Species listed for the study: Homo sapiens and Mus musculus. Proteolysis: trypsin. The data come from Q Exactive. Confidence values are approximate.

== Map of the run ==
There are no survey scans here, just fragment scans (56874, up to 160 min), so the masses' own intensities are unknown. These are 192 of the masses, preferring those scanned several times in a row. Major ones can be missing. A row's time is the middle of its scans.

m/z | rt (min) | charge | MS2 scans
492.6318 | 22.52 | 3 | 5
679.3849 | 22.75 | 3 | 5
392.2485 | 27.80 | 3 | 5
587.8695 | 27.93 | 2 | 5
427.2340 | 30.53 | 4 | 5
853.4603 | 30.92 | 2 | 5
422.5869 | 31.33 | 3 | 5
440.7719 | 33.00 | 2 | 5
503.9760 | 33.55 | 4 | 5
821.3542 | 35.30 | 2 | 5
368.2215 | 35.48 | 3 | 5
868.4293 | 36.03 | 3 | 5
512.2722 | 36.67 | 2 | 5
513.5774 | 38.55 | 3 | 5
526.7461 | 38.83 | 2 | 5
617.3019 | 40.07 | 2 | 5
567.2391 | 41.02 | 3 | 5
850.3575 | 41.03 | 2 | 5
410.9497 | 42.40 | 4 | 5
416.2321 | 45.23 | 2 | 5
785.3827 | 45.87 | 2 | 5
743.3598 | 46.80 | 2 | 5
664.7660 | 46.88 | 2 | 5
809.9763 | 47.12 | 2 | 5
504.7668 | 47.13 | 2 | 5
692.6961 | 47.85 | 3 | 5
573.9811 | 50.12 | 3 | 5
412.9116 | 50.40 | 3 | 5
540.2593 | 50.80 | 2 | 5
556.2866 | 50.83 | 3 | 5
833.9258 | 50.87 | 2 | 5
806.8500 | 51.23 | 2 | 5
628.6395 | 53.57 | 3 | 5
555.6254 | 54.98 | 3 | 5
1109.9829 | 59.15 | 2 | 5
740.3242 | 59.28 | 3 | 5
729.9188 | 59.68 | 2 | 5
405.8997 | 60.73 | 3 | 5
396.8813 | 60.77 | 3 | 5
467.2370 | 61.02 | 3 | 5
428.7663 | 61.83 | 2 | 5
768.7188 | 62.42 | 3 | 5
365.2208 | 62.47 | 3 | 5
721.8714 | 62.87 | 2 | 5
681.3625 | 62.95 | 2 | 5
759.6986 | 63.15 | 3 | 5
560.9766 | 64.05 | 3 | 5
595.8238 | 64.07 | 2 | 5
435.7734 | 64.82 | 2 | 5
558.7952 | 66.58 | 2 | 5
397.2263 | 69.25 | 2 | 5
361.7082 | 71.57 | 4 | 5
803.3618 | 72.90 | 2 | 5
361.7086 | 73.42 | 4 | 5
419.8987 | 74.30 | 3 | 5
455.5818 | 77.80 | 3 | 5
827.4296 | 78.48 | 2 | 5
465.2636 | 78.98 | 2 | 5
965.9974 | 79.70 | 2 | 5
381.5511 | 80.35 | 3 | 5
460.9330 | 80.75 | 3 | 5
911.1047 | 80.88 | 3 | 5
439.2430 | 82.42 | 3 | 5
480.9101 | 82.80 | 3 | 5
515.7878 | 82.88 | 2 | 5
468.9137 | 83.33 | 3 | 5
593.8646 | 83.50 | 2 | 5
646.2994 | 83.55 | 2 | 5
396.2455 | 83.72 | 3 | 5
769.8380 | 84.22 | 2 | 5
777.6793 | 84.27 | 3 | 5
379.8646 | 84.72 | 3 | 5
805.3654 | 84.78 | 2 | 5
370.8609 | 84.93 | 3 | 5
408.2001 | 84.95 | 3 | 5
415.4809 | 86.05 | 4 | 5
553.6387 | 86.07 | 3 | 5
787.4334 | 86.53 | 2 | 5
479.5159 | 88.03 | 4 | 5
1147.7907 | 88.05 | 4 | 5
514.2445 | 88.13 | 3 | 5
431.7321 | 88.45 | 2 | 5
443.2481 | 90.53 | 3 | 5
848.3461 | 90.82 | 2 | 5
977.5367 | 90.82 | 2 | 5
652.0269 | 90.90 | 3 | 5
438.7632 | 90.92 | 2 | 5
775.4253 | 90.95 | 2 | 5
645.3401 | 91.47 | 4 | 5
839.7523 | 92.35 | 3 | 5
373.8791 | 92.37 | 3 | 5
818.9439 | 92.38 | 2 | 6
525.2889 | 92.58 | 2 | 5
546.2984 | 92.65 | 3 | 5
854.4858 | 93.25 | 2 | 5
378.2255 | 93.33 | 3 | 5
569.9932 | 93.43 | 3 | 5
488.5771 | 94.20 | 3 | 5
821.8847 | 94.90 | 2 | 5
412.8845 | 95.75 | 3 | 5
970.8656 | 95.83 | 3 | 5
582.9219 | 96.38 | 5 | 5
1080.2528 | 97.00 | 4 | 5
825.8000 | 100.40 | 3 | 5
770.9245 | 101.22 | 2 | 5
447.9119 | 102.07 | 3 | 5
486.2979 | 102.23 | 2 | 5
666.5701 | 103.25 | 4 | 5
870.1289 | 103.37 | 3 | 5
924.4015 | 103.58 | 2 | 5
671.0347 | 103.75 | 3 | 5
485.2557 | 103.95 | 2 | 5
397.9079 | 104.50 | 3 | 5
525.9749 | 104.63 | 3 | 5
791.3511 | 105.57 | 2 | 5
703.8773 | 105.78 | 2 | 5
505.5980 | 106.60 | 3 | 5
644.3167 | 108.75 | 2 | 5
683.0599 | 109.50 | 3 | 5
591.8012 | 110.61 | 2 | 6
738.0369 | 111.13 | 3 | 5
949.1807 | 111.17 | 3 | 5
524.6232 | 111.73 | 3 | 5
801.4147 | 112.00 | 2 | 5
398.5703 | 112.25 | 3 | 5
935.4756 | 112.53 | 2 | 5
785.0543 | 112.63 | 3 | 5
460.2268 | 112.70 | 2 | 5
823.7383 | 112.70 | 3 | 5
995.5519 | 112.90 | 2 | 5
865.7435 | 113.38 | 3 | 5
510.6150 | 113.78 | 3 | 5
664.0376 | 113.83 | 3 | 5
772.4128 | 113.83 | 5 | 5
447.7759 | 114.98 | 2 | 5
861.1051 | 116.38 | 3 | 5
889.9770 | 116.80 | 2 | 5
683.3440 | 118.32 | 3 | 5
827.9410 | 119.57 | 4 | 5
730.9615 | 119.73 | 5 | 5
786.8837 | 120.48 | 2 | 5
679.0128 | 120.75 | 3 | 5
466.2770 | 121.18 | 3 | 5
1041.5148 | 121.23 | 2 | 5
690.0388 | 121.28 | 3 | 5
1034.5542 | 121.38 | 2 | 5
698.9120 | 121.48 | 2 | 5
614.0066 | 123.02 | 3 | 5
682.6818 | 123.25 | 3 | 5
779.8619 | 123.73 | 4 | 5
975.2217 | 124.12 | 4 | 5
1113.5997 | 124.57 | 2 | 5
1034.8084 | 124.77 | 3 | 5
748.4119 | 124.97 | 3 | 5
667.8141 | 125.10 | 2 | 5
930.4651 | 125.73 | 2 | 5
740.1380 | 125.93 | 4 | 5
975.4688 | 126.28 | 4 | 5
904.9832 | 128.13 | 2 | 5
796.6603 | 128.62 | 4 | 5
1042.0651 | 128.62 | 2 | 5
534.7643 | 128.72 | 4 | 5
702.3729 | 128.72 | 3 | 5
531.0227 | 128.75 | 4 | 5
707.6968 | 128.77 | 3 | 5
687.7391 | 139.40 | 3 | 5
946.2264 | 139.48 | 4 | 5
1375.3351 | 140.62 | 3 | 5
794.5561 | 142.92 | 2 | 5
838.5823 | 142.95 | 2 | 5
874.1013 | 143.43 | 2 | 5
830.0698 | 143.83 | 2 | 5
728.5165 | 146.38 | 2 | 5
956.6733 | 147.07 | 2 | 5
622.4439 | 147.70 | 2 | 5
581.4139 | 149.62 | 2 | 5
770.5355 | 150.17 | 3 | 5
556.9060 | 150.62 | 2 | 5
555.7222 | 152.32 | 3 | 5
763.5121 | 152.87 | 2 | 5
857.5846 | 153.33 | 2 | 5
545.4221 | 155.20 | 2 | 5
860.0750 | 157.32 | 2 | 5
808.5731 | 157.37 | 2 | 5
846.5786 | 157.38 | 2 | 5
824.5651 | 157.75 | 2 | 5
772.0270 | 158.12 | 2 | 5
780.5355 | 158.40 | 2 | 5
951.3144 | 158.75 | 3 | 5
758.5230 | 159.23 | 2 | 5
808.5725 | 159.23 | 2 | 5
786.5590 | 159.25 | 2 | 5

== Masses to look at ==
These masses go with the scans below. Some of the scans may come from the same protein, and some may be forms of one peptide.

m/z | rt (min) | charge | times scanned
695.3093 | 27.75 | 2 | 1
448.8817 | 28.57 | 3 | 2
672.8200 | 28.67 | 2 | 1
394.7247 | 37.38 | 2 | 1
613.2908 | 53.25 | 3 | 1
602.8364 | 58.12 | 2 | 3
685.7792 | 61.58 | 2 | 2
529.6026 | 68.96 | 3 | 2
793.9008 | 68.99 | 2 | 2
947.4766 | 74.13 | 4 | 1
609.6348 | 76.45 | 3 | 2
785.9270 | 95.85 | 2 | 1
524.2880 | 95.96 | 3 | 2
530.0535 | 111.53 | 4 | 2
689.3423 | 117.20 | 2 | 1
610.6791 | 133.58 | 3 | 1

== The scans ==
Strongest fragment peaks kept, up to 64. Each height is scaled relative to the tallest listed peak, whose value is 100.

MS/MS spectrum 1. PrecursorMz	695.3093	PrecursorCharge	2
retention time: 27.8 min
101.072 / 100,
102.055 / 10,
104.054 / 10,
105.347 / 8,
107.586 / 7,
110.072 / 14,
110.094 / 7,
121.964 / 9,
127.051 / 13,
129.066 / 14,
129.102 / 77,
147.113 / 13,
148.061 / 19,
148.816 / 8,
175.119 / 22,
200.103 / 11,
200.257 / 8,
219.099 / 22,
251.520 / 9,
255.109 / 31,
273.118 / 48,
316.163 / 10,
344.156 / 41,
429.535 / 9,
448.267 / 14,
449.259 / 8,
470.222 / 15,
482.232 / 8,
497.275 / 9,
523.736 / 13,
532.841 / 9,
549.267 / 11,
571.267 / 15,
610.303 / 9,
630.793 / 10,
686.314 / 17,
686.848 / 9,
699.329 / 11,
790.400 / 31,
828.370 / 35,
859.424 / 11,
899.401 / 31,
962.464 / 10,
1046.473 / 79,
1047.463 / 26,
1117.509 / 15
Assignments: 148.061: y1 +E | 219.099: y2 +A | 1046.473: y9 | 523.736: y9++ | 1117.509: y10 +A | 273.118: b3 +GSQ | 344.156: b4 +A | 127.051: b2-H2O | 255.109: b3-H2O | 316.163: a4 | 686.314: p-H2O++ | 470.222: internal-PEDK | 699.329: internal-PEDKTQ | 101.072: immonium Q | 102.055: immonium E
Peptide call: GSQAPEDKTQEAE (probable, 90%)
From: TIR domain-containing adapter molecule 1 (TICAM1, Q8IUC6)

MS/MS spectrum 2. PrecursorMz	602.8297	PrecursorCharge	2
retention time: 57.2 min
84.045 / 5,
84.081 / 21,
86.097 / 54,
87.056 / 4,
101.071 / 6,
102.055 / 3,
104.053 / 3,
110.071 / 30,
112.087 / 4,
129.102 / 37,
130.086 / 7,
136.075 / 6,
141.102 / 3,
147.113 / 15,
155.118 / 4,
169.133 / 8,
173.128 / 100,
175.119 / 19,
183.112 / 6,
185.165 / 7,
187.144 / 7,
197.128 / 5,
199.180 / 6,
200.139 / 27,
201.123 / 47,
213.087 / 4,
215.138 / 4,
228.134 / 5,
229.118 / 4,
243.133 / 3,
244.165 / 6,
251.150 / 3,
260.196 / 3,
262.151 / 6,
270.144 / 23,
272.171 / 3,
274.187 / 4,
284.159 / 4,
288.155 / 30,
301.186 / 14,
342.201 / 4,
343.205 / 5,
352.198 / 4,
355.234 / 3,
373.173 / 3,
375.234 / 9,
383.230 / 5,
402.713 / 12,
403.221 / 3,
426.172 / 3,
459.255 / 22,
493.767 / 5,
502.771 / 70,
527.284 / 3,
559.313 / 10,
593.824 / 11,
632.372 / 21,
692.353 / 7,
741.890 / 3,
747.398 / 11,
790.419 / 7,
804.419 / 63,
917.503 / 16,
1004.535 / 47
Assignments: 175.119: y1 +R | 262.151: y2 +S | 375.234: y3 +I | 632.372: y5 +KE | 747.398: y6 +D | 804.419: y7 +G | 402.713: y7++ | 917.503: y8 +L | 459.255: y8++ | 1004.535: y9 +S | 502.771: y9++ | 559.313: y10++ +L | 201.123: b2 +SL | 288.155: b3 +S | 493.767: y9-H2O++ | 183.112: b2-H2O | 270.144: b3-H2O | 383.230: b4-H2O | 173.128: a2 | 593.824: p-H2O++ | 215.138: internal-EI-CO | 243.133: internal-EI | 373.173: internal-DKE | 84.045: immonium E-H2O | 84.081: immonium K-NH3 | 86.097: immonium L/I | 102.055: immonium E | 112.087: immonium R-NH3
Peptide call: SLSLGDKEISR (secure, 99%)
From: Synergin gamma (SYNRG, Q9UMZ2)

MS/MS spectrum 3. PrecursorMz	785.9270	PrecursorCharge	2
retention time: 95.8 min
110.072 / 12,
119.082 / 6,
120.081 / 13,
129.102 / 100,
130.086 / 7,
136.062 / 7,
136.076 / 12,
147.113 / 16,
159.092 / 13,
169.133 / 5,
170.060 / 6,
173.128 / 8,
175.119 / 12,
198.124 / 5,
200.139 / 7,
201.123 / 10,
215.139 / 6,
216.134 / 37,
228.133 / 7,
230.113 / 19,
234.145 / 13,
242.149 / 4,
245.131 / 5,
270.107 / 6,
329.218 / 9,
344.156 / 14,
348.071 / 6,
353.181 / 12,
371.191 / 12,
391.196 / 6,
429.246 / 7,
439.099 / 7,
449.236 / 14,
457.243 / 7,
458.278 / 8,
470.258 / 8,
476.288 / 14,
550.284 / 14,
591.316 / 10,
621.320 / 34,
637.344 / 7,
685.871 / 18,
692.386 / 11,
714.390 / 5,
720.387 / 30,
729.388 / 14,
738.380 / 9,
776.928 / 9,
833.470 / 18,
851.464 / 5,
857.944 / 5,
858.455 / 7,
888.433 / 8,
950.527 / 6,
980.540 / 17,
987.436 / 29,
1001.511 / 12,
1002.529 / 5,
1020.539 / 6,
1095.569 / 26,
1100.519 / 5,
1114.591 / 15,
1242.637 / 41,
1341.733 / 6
Assignments: 147.113: y1 +K | 234.145: y2 +S | 449.236: y4 +SQ | 550.284: y5 +T | 621.320: y6 +A | 720.387: y7 +V | 833.470: y8 +L | 980.540: y9 +F | 1095.569: y10 +D | 1242.637: y11 +F | 685.871: y12++ +K | 729.388: y13++ +S | 201.123: b2 +IS | 329.218: b3 +K | 476.288: b4 +F | 591.316: b5 +D | 738.380: b6 +F | 851.464: b7 +L | 950.527: b8 +V | 129.102: y1-H2O | 130.086: y1-NH3 | 216.134: y2-H2O | 458.278: b4-H2O | 173.128: a2 | 776.928: p-H2O++ | 391.196: internal-KFD | 120.081: immonium F
Peptide call: ISKFDFLVATSQSK (secure, 99%)
From: Synergin gamma (SYNRG, Q9UMZ2)

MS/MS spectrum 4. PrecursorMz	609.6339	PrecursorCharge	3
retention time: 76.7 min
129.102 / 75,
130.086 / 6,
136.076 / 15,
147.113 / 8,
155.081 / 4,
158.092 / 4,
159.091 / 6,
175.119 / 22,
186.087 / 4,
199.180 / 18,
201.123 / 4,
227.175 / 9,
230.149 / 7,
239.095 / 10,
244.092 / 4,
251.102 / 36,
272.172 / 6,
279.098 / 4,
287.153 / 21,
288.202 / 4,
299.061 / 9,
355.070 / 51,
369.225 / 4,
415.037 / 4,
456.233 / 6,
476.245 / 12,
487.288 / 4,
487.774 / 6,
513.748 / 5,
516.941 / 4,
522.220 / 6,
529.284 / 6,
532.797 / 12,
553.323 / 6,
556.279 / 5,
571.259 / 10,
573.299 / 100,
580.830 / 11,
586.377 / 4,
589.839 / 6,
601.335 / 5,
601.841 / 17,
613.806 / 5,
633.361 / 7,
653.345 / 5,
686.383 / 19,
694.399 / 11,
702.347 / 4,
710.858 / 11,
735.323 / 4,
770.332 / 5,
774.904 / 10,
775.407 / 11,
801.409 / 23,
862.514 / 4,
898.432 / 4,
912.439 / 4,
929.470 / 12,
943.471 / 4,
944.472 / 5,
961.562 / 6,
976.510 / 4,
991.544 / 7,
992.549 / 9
Assignments: 175.119: y1 +R | 476.245: y4 +TAE | 573.299: y5 +P | 287.153: y5++ | 686.383: y6 +L | 801.409: y7 +D | 929.470: y8 +Q | 529.284: y9++ +K | 653.345: y11++ +FT | 710.858: y12++ +D | 774.904: y13++ +K | 516.941: y13+++ | 279.098: b2 +DY | 522.220: b4 +KD | 770.332: b6 +FT | 898.432: b7 +K | 513.748: b8++ +Q | 571.259: b9++ +D | 158.092: y1-NH3 | 556.279: y5-NH3 | 912.439: y8-NH3 | 456.233: y8-H2O++ | 702.347: y12-NH3++ | 251.102: a2 | 230.149: internal-TK | 244.092: internal-QD | 136.076: immonium Y | 775.407: y13++ isotope
Peptide call: DYKDFTKQDLPTAER (secure, 99%)
From: Synergin gamma (SYNRG, Q9UMZ2)

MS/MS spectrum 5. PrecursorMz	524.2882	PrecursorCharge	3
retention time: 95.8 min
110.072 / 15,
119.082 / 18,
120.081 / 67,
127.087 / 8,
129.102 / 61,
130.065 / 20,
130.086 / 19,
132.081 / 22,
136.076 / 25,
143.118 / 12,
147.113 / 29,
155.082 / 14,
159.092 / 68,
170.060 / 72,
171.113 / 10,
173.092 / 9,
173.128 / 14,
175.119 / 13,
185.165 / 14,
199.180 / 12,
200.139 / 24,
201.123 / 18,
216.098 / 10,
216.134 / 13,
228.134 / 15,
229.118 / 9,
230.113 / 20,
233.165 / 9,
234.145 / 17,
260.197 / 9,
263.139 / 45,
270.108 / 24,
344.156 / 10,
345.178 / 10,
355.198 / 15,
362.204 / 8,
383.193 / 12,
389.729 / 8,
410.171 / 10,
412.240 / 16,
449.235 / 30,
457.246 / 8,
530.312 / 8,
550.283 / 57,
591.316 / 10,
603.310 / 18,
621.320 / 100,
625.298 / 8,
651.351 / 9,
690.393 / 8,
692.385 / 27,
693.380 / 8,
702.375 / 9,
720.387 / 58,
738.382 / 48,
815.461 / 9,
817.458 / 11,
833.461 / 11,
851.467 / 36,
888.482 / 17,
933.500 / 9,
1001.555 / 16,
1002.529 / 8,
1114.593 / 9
The same neutral mass as scan 3, at another charge and at about the same time. Shared peaks include that scan's b6, b7, y1, y2, y4, y5, y6 and y7.
Assignments: 147.113: y1 +K | 234.145: y2 +S | 362.204: y3 +Q | 449.235: y4 +S | 550.283: y5 +T | 621.320: y6 +A | 720.387: y7 +V | 201.123: b2 +IS | 591.316: b5 +KFD | 738.382: b6 +F | 851.467: b7 +L | 129.102: y1-H2O | 130.086: y1-NH3 | 216.134: y2-H2O | 345.178: y3-NH3 | 173.092: y3-NH3++ | 603.310: y6-H2O | 702.375: y7-H2O | 815.461: y8-H2O | 933.500: b8-NH3 | 173.128: a2 | 143.118: internal-VA-CO | 171.113: internal-VA | 216.098: internal-SQ | 410.171: internal-FDF | 120.081: immonium F
Peptide call: ISKFDFLVATSQSK (secure, 99%)
From: Synergin gamma (SYNRG, Q9UMZ2)

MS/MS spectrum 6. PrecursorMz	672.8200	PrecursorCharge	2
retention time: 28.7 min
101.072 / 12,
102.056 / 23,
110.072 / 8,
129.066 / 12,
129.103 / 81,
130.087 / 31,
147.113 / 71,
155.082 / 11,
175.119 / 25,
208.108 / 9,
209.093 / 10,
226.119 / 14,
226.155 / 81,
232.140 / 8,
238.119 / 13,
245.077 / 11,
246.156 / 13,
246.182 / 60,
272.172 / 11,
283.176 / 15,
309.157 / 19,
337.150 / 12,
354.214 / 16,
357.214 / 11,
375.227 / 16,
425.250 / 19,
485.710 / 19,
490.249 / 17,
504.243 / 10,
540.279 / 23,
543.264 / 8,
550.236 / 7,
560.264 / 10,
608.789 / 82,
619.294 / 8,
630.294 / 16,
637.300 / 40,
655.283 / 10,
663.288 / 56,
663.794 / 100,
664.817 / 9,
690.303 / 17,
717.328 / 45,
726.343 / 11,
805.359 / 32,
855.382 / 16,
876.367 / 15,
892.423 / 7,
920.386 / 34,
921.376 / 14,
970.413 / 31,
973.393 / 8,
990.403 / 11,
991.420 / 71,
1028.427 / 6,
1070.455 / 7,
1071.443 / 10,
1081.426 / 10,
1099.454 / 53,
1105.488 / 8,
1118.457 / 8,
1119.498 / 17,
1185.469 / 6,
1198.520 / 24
Assignments: 147.113: y1 +K | 246.182: y2 +V | 375.227: y3 +E | 490.249: y4 +D | 619.294: y5 +E | 805.359: y7 +GE | 920.386: y8 +D | 991.420: y9 +A | 560.264: y10++ +K | 608.789: y11++ +P | 637.300: y12++ +G | 129.066: b2 +AG | 226.119: b3 +P | 354.214: b4 +K | 425.250: b5 +A | 540.279: b6 +D | 726.343: b8 +GE | 855.382: b9 +E | 970.413: b10 +D | 485.710: b10++ | 1099.454: b11 +E | 550.236: b11++ | 1198.520: b12 +V | 129.103: y1-H2O | 130.087: y1-NH3 | 357.214: y3-H2O | 208.108: b3-H2O | 101.072: a2 | 155.082: internal-GP | 226.155: internal-PK | 245.077: internal-ED | 283.176: internal-GPK | 102.056: immonium E
Peptide call: AGPKADGEEDEVK (secure, 99%)
From: Spliceosome associated factor 3, U4/U6 recycling protein (SART3, Q15020)

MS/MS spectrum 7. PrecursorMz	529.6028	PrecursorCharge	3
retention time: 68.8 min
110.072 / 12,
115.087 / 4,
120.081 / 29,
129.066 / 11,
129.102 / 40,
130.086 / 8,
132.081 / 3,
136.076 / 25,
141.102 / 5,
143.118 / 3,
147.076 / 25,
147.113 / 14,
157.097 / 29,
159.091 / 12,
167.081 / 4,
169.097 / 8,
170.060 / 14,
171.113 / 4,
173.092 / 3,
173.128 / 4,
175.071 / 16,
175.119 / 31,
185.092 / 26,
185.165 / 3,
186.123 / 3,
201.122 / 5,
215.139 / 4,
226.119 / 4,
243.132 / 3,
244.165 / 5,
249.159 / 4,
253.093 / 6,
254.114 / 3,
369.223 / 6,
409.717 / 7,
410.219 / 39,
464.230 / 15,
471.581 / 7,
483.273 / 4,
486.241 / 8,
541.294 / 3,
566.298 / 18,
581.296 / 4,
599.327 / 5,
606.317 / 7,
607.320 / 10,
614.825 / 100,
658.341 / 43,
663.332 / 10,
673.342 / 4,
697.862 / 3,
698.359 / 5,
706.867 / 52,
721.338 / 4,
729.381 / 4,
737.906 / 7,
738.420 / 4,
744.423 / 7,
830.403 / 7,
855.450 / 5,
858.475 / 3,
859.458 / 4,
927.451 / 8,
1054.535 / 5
Assignments: 175.119: y1 +R | 409.717: y6++ | 566.298: y9++ +ALE | 614.825: y10++ +P | 658.341: y11++ +S | 706.867: y12++ +P | 471.581: y12+++ | 175.071: b2 +SS | 673.342: y5-NH3 | 606.317: y10-NH3++ | 697.862: y12-H2O++ | 698.359: y12-NH3++ | 254.114: b3-H2O | 147.076: a2 | 141.102: internal-PA-CO | 157.097: internal-SP-CO | 167.081: internal-SP-H2O | 169.097: internal-PA | 185.092: internal-SP | 215.139: internal-LE-CO | 226.119: internal-QP | 243.132: internal-LE | 120.081: immonium F
Peptide call: SSPSPALEQPFRDR (probable, 90%)
From: Synergin gamma (SYNRG, Q9UMZ2)

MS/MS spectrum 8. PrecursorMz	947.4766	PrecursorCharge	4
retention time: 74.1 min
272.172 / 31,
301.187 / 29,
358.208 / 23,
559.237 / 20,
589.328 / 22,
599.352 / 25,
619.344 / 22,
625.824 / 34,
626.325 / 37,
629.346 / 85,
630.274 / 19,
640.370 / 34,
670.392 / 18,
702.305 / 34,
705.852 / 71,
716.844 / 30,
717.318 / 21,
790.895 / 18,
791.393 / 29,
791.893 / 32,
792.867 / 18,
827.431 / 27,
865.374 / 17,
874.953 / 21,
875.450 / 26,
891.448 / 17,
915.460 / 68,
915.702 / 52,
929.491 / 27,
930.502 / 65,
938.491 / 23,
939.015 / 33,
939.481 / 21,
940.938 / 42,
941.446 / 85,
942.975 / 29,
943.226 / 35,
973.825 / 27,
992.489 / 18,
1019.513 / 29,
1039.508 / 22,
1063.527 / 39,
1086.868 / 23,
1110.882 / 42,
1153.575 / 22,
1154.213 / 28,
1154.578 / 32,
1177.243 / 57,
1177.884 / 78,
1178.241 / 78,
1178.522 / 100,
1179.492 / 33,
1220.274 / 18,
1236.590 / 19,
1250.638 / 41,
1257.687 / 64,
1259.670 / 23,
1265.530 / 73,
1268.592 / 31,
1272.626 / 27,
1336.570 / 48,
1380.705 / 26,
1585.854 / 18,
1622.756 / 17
Assignments: 301.187: y3 +PGK | 358.208: y4 +G | 874.953: y18++ | 1039.508: y32+++ | 1086.868: y34+++ +AA | 1153.575: y36+++ +EA | 1177.243: y37+++ +A | 599.352: b6 | 670.392: b7 +A | 1019.513: b21++ | 1272.626: b26-H2O++ | 942.975: p-NH3++++ | 875.450: y18++ isotope | 943.226: p-NH3++++ isotope
Peptide call: KKAEAAAAAMATPARPGEAEDAAERPLQDEPAAAAGPGK with an M+1 precursor (uncertain, 60%)
From: Zinc finger CCHC domain-containing protein 3 (ZCCHC3, Q9NUD5), if the peptide is right

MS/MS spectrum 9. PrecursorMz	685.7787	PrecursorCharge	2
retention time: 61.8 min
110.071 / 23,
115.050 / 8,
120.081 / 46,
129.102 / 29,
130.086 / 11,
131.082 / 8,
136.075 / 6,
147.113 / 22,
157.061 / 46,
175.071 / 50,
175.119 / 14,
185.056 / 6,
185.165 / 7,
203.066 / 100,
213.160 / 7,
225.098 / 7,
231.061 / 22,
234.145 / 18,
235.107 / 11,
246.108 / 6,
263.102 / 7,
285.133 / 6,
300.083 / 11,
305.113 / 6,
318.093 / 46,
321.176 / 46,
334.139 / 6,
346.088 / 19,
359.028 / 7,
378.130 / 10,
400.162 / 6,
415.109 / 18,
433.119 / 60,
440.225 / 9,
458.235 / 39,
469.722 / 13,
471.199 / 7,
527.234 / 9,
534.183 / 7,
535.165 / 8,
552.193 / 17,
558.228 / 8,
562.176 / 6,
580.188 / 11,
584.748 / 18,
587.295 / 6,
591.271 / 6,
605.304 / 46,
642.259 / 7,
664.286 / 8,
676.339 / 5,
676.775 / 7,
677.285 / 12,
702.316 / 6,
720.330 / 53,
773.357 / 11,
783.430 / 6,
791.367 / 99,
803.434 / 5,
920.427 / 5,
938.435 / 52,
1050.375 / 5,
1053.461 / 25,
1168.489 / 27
Assignments: 147.113: y1 +K | 234.145: y2 +S | 321.176: y3 +S | 458.235: y4 +H | 605.304: y5 +F | 720.330: y6 +D | 791.367: y7 +A | 938.435: y8 +F | 469.722: y8++ | 1053.461: y9 +D | 527.234: y9++ | 1168.489: y10 +D | 584.748: y10++ | 642.259: y11++ +D | 203.066: b2 +SD | 318.093: b3 +D | 433.119: b4 +D | 580.188: b5 +F | 1050.375: b9 | 129.102: y1-H2O | 130.086: y1-NH3 | 440.225: y4-H2O | 587.295: y5-H2O | 702.316: y6-H2O | 773.357: y7-H2O | 920.427: y8-H2O | 185.056: b2-H2O | 300.083: b3-H2O | 415.109: b4-H2O | 562.176: b5-H2O | 175.071: a2 | 552.193: a5 | 676.775: p-H2O++ | 225.098: internal-HS | 231.061: internal-DD | 235.107: internal-DF-CO | 263.102: internal-DF | 285.133: internal-FH | 334.139: internal-DFA | 346.088: internal-DDD | 378.130: internal-DDF | 400.162: internal-DFH | 471.199: internal-ADFH | 110.071: immonium H | 120.081: immonium F
Peptide call: SDDDFADFHSSK (secure, 99%)
From: Synergin gamma (SYNRG, Q9UMZ2)

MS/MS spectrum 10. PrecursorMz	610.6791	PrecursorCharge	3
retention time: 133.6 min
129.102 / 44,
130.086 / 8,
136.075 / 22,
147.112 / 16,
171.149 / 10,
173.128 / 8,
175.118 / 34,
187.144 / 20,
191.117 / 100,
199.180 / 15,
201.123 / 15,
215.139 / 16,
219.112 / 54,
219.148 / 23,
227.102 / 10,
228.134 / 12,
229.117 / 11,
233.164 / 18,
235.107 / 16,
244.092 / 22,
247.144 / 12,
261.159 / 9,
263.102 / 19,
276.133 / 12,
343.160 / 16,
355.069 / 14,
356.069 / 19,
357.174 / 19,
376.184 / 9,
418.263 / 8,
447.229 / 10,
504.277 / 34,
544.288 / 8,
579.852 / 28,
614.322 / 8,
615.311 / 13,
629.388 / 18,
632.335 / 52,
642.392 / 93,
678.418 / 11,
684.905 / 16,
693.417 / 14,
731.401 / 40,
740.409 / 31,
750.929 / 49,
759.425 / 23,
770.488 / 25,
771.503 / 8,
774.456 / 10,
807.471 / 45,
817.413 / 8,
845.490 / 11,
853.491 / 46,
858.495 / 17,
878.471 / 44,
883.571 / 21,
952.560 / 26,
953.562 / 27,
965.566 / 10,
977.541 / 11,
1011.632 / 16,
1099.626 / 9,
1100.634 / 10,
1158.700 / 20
Assignments: 175.118: y1 +R | 504.277: y4 +SIE | 632.335: y5 +Q | 731.401: y6 +V | 878.471: y7 +F | 977.541: y8 +V | 447.229: b4 | 544.288: b5 +P | 740.409: b7 +PV | 853.491: b8 +L | 952.560: b9 +V | 1099.626: b10 +F | 614.322: y5-H2O | 615.311: y5-NH3 | 953.562: b9 isotope | 1100.634: b10 isotope
Peptide call: KGFNPPVLVFVQSIER (secure, 99%)
From: Probable ATP-dependent RNA helicase DDX52 (DDX52, Q9Y2R4)

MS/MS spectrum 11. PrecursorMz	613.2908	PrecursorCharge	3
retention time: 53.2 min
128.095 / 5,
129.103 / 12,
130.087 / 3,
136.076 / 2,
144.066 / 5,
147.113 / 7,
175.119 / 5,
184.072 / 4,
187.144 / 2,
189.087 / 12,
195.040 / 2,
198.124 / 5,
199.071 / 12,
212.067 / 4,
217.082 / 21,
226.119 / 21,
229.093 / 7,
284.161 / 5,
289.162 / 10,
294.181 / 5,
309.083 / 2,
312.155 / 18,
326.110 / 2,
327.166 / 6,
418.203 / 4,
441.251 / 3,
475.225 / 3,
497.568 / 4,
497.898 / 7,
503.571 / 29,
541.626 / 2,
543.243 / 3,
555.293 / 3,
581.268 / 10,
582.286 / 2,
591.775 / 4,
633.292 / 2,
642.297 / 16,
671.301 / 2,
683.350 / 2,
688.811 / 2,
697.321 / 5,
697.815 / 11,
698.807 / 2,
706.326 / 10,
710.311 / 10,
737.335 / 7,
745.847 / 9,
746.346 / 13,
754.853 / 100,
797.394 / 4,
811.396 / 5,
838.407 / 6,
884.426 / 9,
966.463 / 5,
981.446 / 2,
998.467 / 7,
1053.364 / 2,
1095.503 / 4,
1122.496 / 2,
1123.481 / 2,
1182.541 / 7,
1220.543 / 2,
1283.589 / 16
Assignments: 175.119: y1 +R | 289.162: y2 +N | 418.203: y3 +E | 581.268: y4 +Y | 710.311: y5 +E | 838.407: y6 +K | 966.463: y7 +Q | 1095.503: y8 +E | 1182.541: y9 +S | 591.775: y9++ | 1283.589: y10 +T | 642.297: y10++ | 706.326: y11++ +Q | 754.853: y12++ +P | 503.571: y12+++ | 811.396: y13++ +I | 217.082: b2 +DT | 475.225: y7-NH3++ | 633.292: y10-H2O++ | 697.321: y11-H2O++ | 697.815: y11-NH3++ | 745.847: y12-H2O++ | 746.346: y12-NH3++ | 199.071: b2-H2O | 312.155: b3-H2O | 189.087: a2 | 198.124: internal-PQ-CO | 226.119: internal-PQ | 327.166: internal-PQT | 543.243: internal-PQTSE | 671.301: internal-PQTSEQ | 136.076: immonium Y
Peptide call: DTIPQTSEQKEYENR (secure, 99%)
From: Synergin gamma (SYNRG, Q9UMZ2)
Likely co-fragmented peptide: NNNSNQNFFK/2 at m/z 613.78, with 147.113: y1 | 229.093: b2 | 294.181: y2 | 441.251: y3 | 555.293: y4 | 683.350: y5 | 797.394: y6 | 884.426: y7 | 998.467: y8

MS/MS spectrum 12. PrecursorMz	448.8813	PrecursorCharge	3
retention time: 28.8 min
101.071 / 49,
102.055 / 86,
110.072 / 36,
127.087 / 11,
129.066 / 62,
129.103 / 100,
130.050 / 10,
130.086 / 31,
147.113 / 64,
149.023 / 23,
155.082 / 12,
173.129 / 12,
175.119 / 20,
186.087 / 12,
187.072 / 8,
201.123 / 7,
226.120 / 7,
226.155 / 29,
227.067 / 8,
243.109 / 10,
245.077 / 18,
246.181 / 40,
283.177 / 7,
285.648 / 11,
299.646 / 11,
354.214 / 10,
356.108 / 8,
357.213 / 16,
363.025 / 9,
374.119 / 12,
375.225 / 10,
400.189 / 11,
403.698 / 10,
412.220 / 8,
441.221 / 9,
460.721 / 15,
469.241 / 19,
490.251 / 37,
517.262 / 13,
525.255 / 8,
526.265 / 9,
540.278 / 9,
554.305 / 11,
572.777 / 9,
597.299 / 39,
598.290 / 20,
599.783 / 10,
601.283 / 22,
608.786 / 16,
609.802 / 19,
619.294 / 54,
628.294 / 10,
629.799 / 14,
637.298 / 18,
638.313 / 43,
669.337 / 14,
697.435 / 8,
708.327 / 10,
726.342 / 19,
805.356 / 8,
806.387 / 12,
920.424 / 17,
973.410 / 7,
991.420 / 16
The same neutral mass as scan 6, in a different charge state and at about the same time. The peaks in common include scan 6's y2, y3, y4, y5, y7, y9, y11++ and y12++.
Assignments: 147.113: y1 +K | 246.181: y2 +V | 375.225: y3 +E | 490.251: y4 +D | 619.294: y5 +E | 805.356: y7 +GE | 991.420: y9 +AD | 608.786: y11++ +PK | 637.298: y12++ +G | 129.066: b2 +AG | 226.120: b3 +P | 354.214: b4 +K | 540.278: b6 +AD | 597.299: b7 +G | 726.342: b8 +E | 129.103: y1-H2O | 130.086: y1-NH3 | 357.213: y3-H2O | 601.283: y5-H2O | 973.410: y9-H2O | 599.783: y11-H2O++ | 628.294: y12-H2O++ | 708.327: b8-H2O | 101.071: a2 | 127.087: internal-GP-CO | 155.082: internal-GP | 187.072: internal-AD | 226.155: internal-PK | 227.067: internal-ED-H2O | 245.077: internal-ED | 283.177: internal-GPK | 356.108: internal-EED-H2O | 374.119: internal-EED | 412.220: internal-PKAD | 469.241: internal-PKADG | 102.055: immonium E
Peptide call: AGPKADGEEDEVK (secure, 99%)
From: Spliceosome associated factor 3, U4/U6 recycling protein (SART3, Q15020)

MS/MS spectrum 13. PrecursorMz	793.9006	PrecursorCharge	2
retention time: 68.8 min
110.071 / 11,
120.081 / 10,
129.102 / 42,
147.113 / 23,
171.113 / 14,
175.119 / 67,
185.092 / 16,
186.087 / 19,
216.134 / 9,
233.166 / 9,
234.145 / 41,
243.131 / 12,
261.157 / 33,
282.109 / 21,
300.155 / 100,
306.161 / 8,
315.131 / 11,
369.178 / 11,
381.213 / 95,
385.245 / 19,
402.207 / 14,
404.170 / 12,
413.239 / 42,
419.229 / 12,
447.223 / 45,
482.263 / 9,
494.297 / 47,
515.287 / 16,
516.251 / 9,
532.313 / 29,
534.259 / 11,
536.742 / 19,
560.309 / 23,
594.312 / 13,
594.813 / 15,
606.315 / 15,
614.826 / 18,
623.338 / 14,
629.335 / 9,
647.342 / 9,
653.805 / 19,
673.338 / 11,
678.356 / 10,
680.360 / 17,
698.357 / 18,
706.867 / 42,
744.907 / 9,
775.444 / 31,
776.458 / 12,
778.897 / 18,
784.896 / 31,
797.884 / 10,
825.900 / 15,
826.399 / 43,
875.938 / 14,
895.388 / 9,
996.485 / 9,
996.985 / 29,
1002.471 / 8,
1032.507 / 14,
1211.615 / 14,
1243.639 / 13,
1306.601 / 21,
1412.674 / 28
The same neutral mass as scan 7, at another charge and at about the same time. The peaks in common include that scan's y1, y10++ and y12++.
Assignments: 175.119: y1 +R | 614.826: y10++ | 706.867: y12++ +PS | 1412.674: b13 | 673.338: y5-NH3 | 1211.615: y10-NH3 | 606.315: y10-NH3++ | 698.357: y12-NH3++ | 784.896: p-H2O++ | 120.081: immonium F
Peptide call: SSPSPALEQPFRDR (uncertain, 60%)
From: Synergin gamma (SYNRG, Q9UMZ2), if the peptide is right

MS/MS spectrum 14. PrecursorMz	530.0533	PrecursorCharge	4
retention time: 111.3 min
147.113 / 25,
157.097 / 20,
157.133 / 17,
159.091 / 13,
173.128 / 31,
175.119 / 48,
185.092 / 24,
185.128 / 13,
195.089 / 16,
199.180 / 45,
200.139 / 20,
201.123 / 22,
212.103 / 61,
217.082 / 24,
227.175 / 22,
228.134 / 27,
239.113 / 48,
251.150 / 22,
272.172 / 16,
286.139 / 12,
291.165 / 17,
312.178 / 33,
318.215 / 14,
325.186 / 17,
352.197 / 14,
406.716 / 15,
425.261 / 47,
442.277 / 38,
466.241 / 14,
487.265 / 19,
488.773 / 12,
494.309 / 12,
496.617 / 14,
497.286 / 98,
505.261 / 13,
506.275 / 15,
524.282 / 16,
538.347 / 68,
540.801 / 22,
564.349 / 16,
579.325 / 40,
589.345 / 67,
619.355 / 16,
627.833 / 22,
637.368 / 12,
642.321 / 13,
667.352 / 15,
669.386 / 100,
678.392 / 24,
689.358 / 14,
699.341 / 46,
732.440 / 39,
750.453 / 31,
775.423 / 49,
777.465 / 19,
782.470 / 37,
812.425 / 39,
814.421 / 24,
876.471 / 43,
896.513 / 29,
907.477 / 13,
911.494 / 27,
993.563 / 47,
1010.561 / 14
Assignments: 175.119: y1 +R | 312.178: y2 +H | 425.261: y3 +L | 538.347: y4 +L | 669.386: y5 +M | 782.470: y6 +I | 896.513: y7 +N | 993.563: y8 +P | 497.286: y8++ | 540.801: y9++ +S | 627.833: y11++ +SS | 227.175: b2 +IL | 564.349: b5 +IHS | 750.453: b7 +VS | 488.773: y8-NH3++ | 812.425: y15-NH3++ | 732.440: b7-H2O | 199.180: a2 | 157.097: internal-SP-CO | 173.128: internal-SL-CO | 185.092: internal-SP | 200.139: internal-NI-CO | 201.123: internal-SL | 212.103: internal-PN | 228.134: internal-NI | 251.150: internal-IH | 325.186: internal-PNI
Peptide call: ILIHSVSLSSSPNIMLLHR (secure, 99%)
From: WD repeat-containing protein 36 (WDR36, Q8NI36)

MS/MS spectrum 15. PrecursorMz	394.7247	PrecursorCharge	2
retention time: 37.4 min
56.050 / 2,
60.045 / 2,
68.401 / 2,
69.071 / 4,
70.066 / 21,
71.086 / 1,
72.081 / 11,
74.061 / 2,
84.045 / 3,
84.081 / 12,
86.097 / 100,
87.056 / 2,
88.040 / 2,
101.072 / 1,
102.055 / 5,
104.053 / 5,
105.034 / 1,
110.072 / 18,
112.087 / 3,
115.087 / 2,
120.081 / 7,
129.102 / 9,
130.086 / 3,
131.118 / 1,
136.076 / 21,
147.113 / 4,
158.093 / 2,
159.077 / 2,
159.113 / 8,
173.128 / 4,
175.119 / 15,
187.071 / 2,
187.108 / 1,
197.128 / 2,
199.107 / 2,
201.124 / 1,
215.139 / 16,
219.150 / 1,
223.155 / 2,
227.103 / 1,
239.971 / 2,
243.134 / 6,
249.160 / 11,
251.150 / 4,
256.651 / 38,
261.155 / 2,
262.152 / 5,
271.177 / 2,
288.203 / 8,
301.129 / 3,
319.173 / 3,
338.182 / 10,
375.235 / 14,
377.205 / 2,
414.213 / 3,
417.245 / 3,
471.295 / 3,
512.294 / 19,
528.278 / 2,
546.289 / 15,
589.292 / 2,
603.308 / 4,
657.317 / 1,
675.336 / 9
Assignments: 175.119: y1 +R | 262.152: y2 +S | 375.235: y3 +L | 414.213: b4 | 158.093: y1-NH3 | 60.045: immonium S | 72.081: immonium V | 86.097: immonium L/I | 112.087: immonium R-NH3
Peptide call: WAGVLSR (outside chance, 35%)

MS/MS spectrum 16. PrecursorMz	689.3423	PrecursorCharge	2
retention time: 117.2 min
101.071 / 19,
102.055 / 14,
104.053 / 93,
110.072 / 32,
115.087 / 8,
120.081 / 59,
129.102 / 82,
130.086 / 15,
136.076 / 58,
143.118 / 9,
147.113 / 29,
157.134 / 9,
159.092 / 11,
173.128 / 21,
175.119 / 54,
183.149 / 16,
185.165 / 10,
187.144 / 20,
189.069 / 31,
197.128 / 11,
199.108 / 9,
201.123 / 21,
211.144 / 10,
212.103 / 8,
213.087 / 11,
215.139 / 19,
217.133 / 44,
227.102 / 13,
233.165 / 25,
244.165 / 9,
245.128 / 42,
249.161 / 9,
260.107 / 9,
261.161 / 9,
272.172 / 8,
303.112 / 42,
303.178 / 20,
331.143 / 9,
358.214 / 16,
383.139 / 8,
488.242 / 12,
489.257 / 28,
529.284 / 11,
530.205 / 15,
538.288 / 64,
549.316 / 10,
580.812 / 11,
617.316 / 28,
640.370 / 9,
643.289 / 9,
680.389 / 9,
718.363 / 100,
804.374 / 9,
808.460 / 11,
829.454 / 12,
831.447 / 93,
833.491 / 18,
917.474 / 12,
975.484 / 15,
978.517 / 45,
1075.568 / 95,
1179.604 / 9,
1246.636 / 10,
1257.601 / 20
Assignments: 175.119: y1 +R | 303.178: y2 +Q | 489.257: y3 +W | 617.316: y4 +Q | 718.363: y5 +T | 831.447: y6 +L | 978.517: y7 +F | 1075.568: y8 +P | 538.288: y8++ | 1246.636: y10 +GN | 189.069: b2 +MG | 303.112: b3 +N | 529.284: y8-H2O++ | 383.139: b4-NH3 | 530.205: b5-NH3 | 643.289: b6-NH3 | 187.144: internal-LT-CO | 197.128: internal-LT-H2O | 212.103: internal-NP | 215.139: internal-LT | 217.133: internal-PF-CO | 233.165: internal-FL-CO | 245.128: internal-PF | 261.161: internal-FL | 358.214: internal-PFL | 101.071: immonium Q | 104.053: immonium M | 120.081: immonium F | 159.092: immonium W
Peptide call: MGNPFLTQWQR (secure, 99%)
From: Beta-adrenergic receptor kinase 1 (GRK2, P25098)

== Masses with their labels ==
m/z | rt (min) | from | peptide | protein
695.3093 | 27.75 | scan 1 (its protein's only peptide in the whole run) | GSQAPEDKTQEAE | TICAM1 (rests on one peptide)
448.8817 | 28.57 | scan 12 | AGPKADGEEDEVK | SART3
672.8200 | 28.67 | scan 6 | AGPKADGEEDEVK | SART3
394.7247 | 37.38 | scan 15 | WAGVLSR (only a guess) | -
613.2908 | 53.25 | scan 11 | DTIPQTSEQKEYENR | SYNRG
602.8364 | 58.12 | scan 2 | SLSLGDKEISR | SYNRG
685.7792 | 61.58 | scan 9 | SDDDFADFHSSK | SYNRG
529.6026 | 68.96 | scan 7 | SSPSPALEQPFRDR | SYNRG
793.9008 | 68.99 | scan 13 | SSPSPALEQPFRDR (uncertain) | SYNRG, if the peptide is right
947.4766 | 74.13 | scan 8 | KKAEAAAAAMATPARPGEAEDAAERPLQDEPAAAAGPGK with an M+1 precursor (uncertain) | ZCCHC3, if the peptide is right
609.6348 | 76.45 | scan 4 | DYKDFTKQDLPTAER | SYNRG
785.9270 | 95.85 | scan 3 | ISKFDFLVATSQSK | SYNRG
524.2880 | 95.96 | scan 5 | ISKFDFLVATSQSK | SYNRG
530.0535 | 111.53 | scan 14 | ILIHSVSLSSSPNIMLLHR | WDR36
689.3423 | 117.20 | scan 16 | MGNPFLTQWQR | GRK2
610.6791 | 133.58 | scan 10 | KGFNPPVLVFVQSIER | DDX52

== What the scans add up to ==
- Scans 2, 3, 4, 5, 7, 9 and 11: 6 peptides of Synergin gamma (SYNRG, Q9UMZ2). These scans cover residues 772-783, 969-998, 1034-1047 and 1073-1097 of its 1314 residues. Scan 13 may belong here too.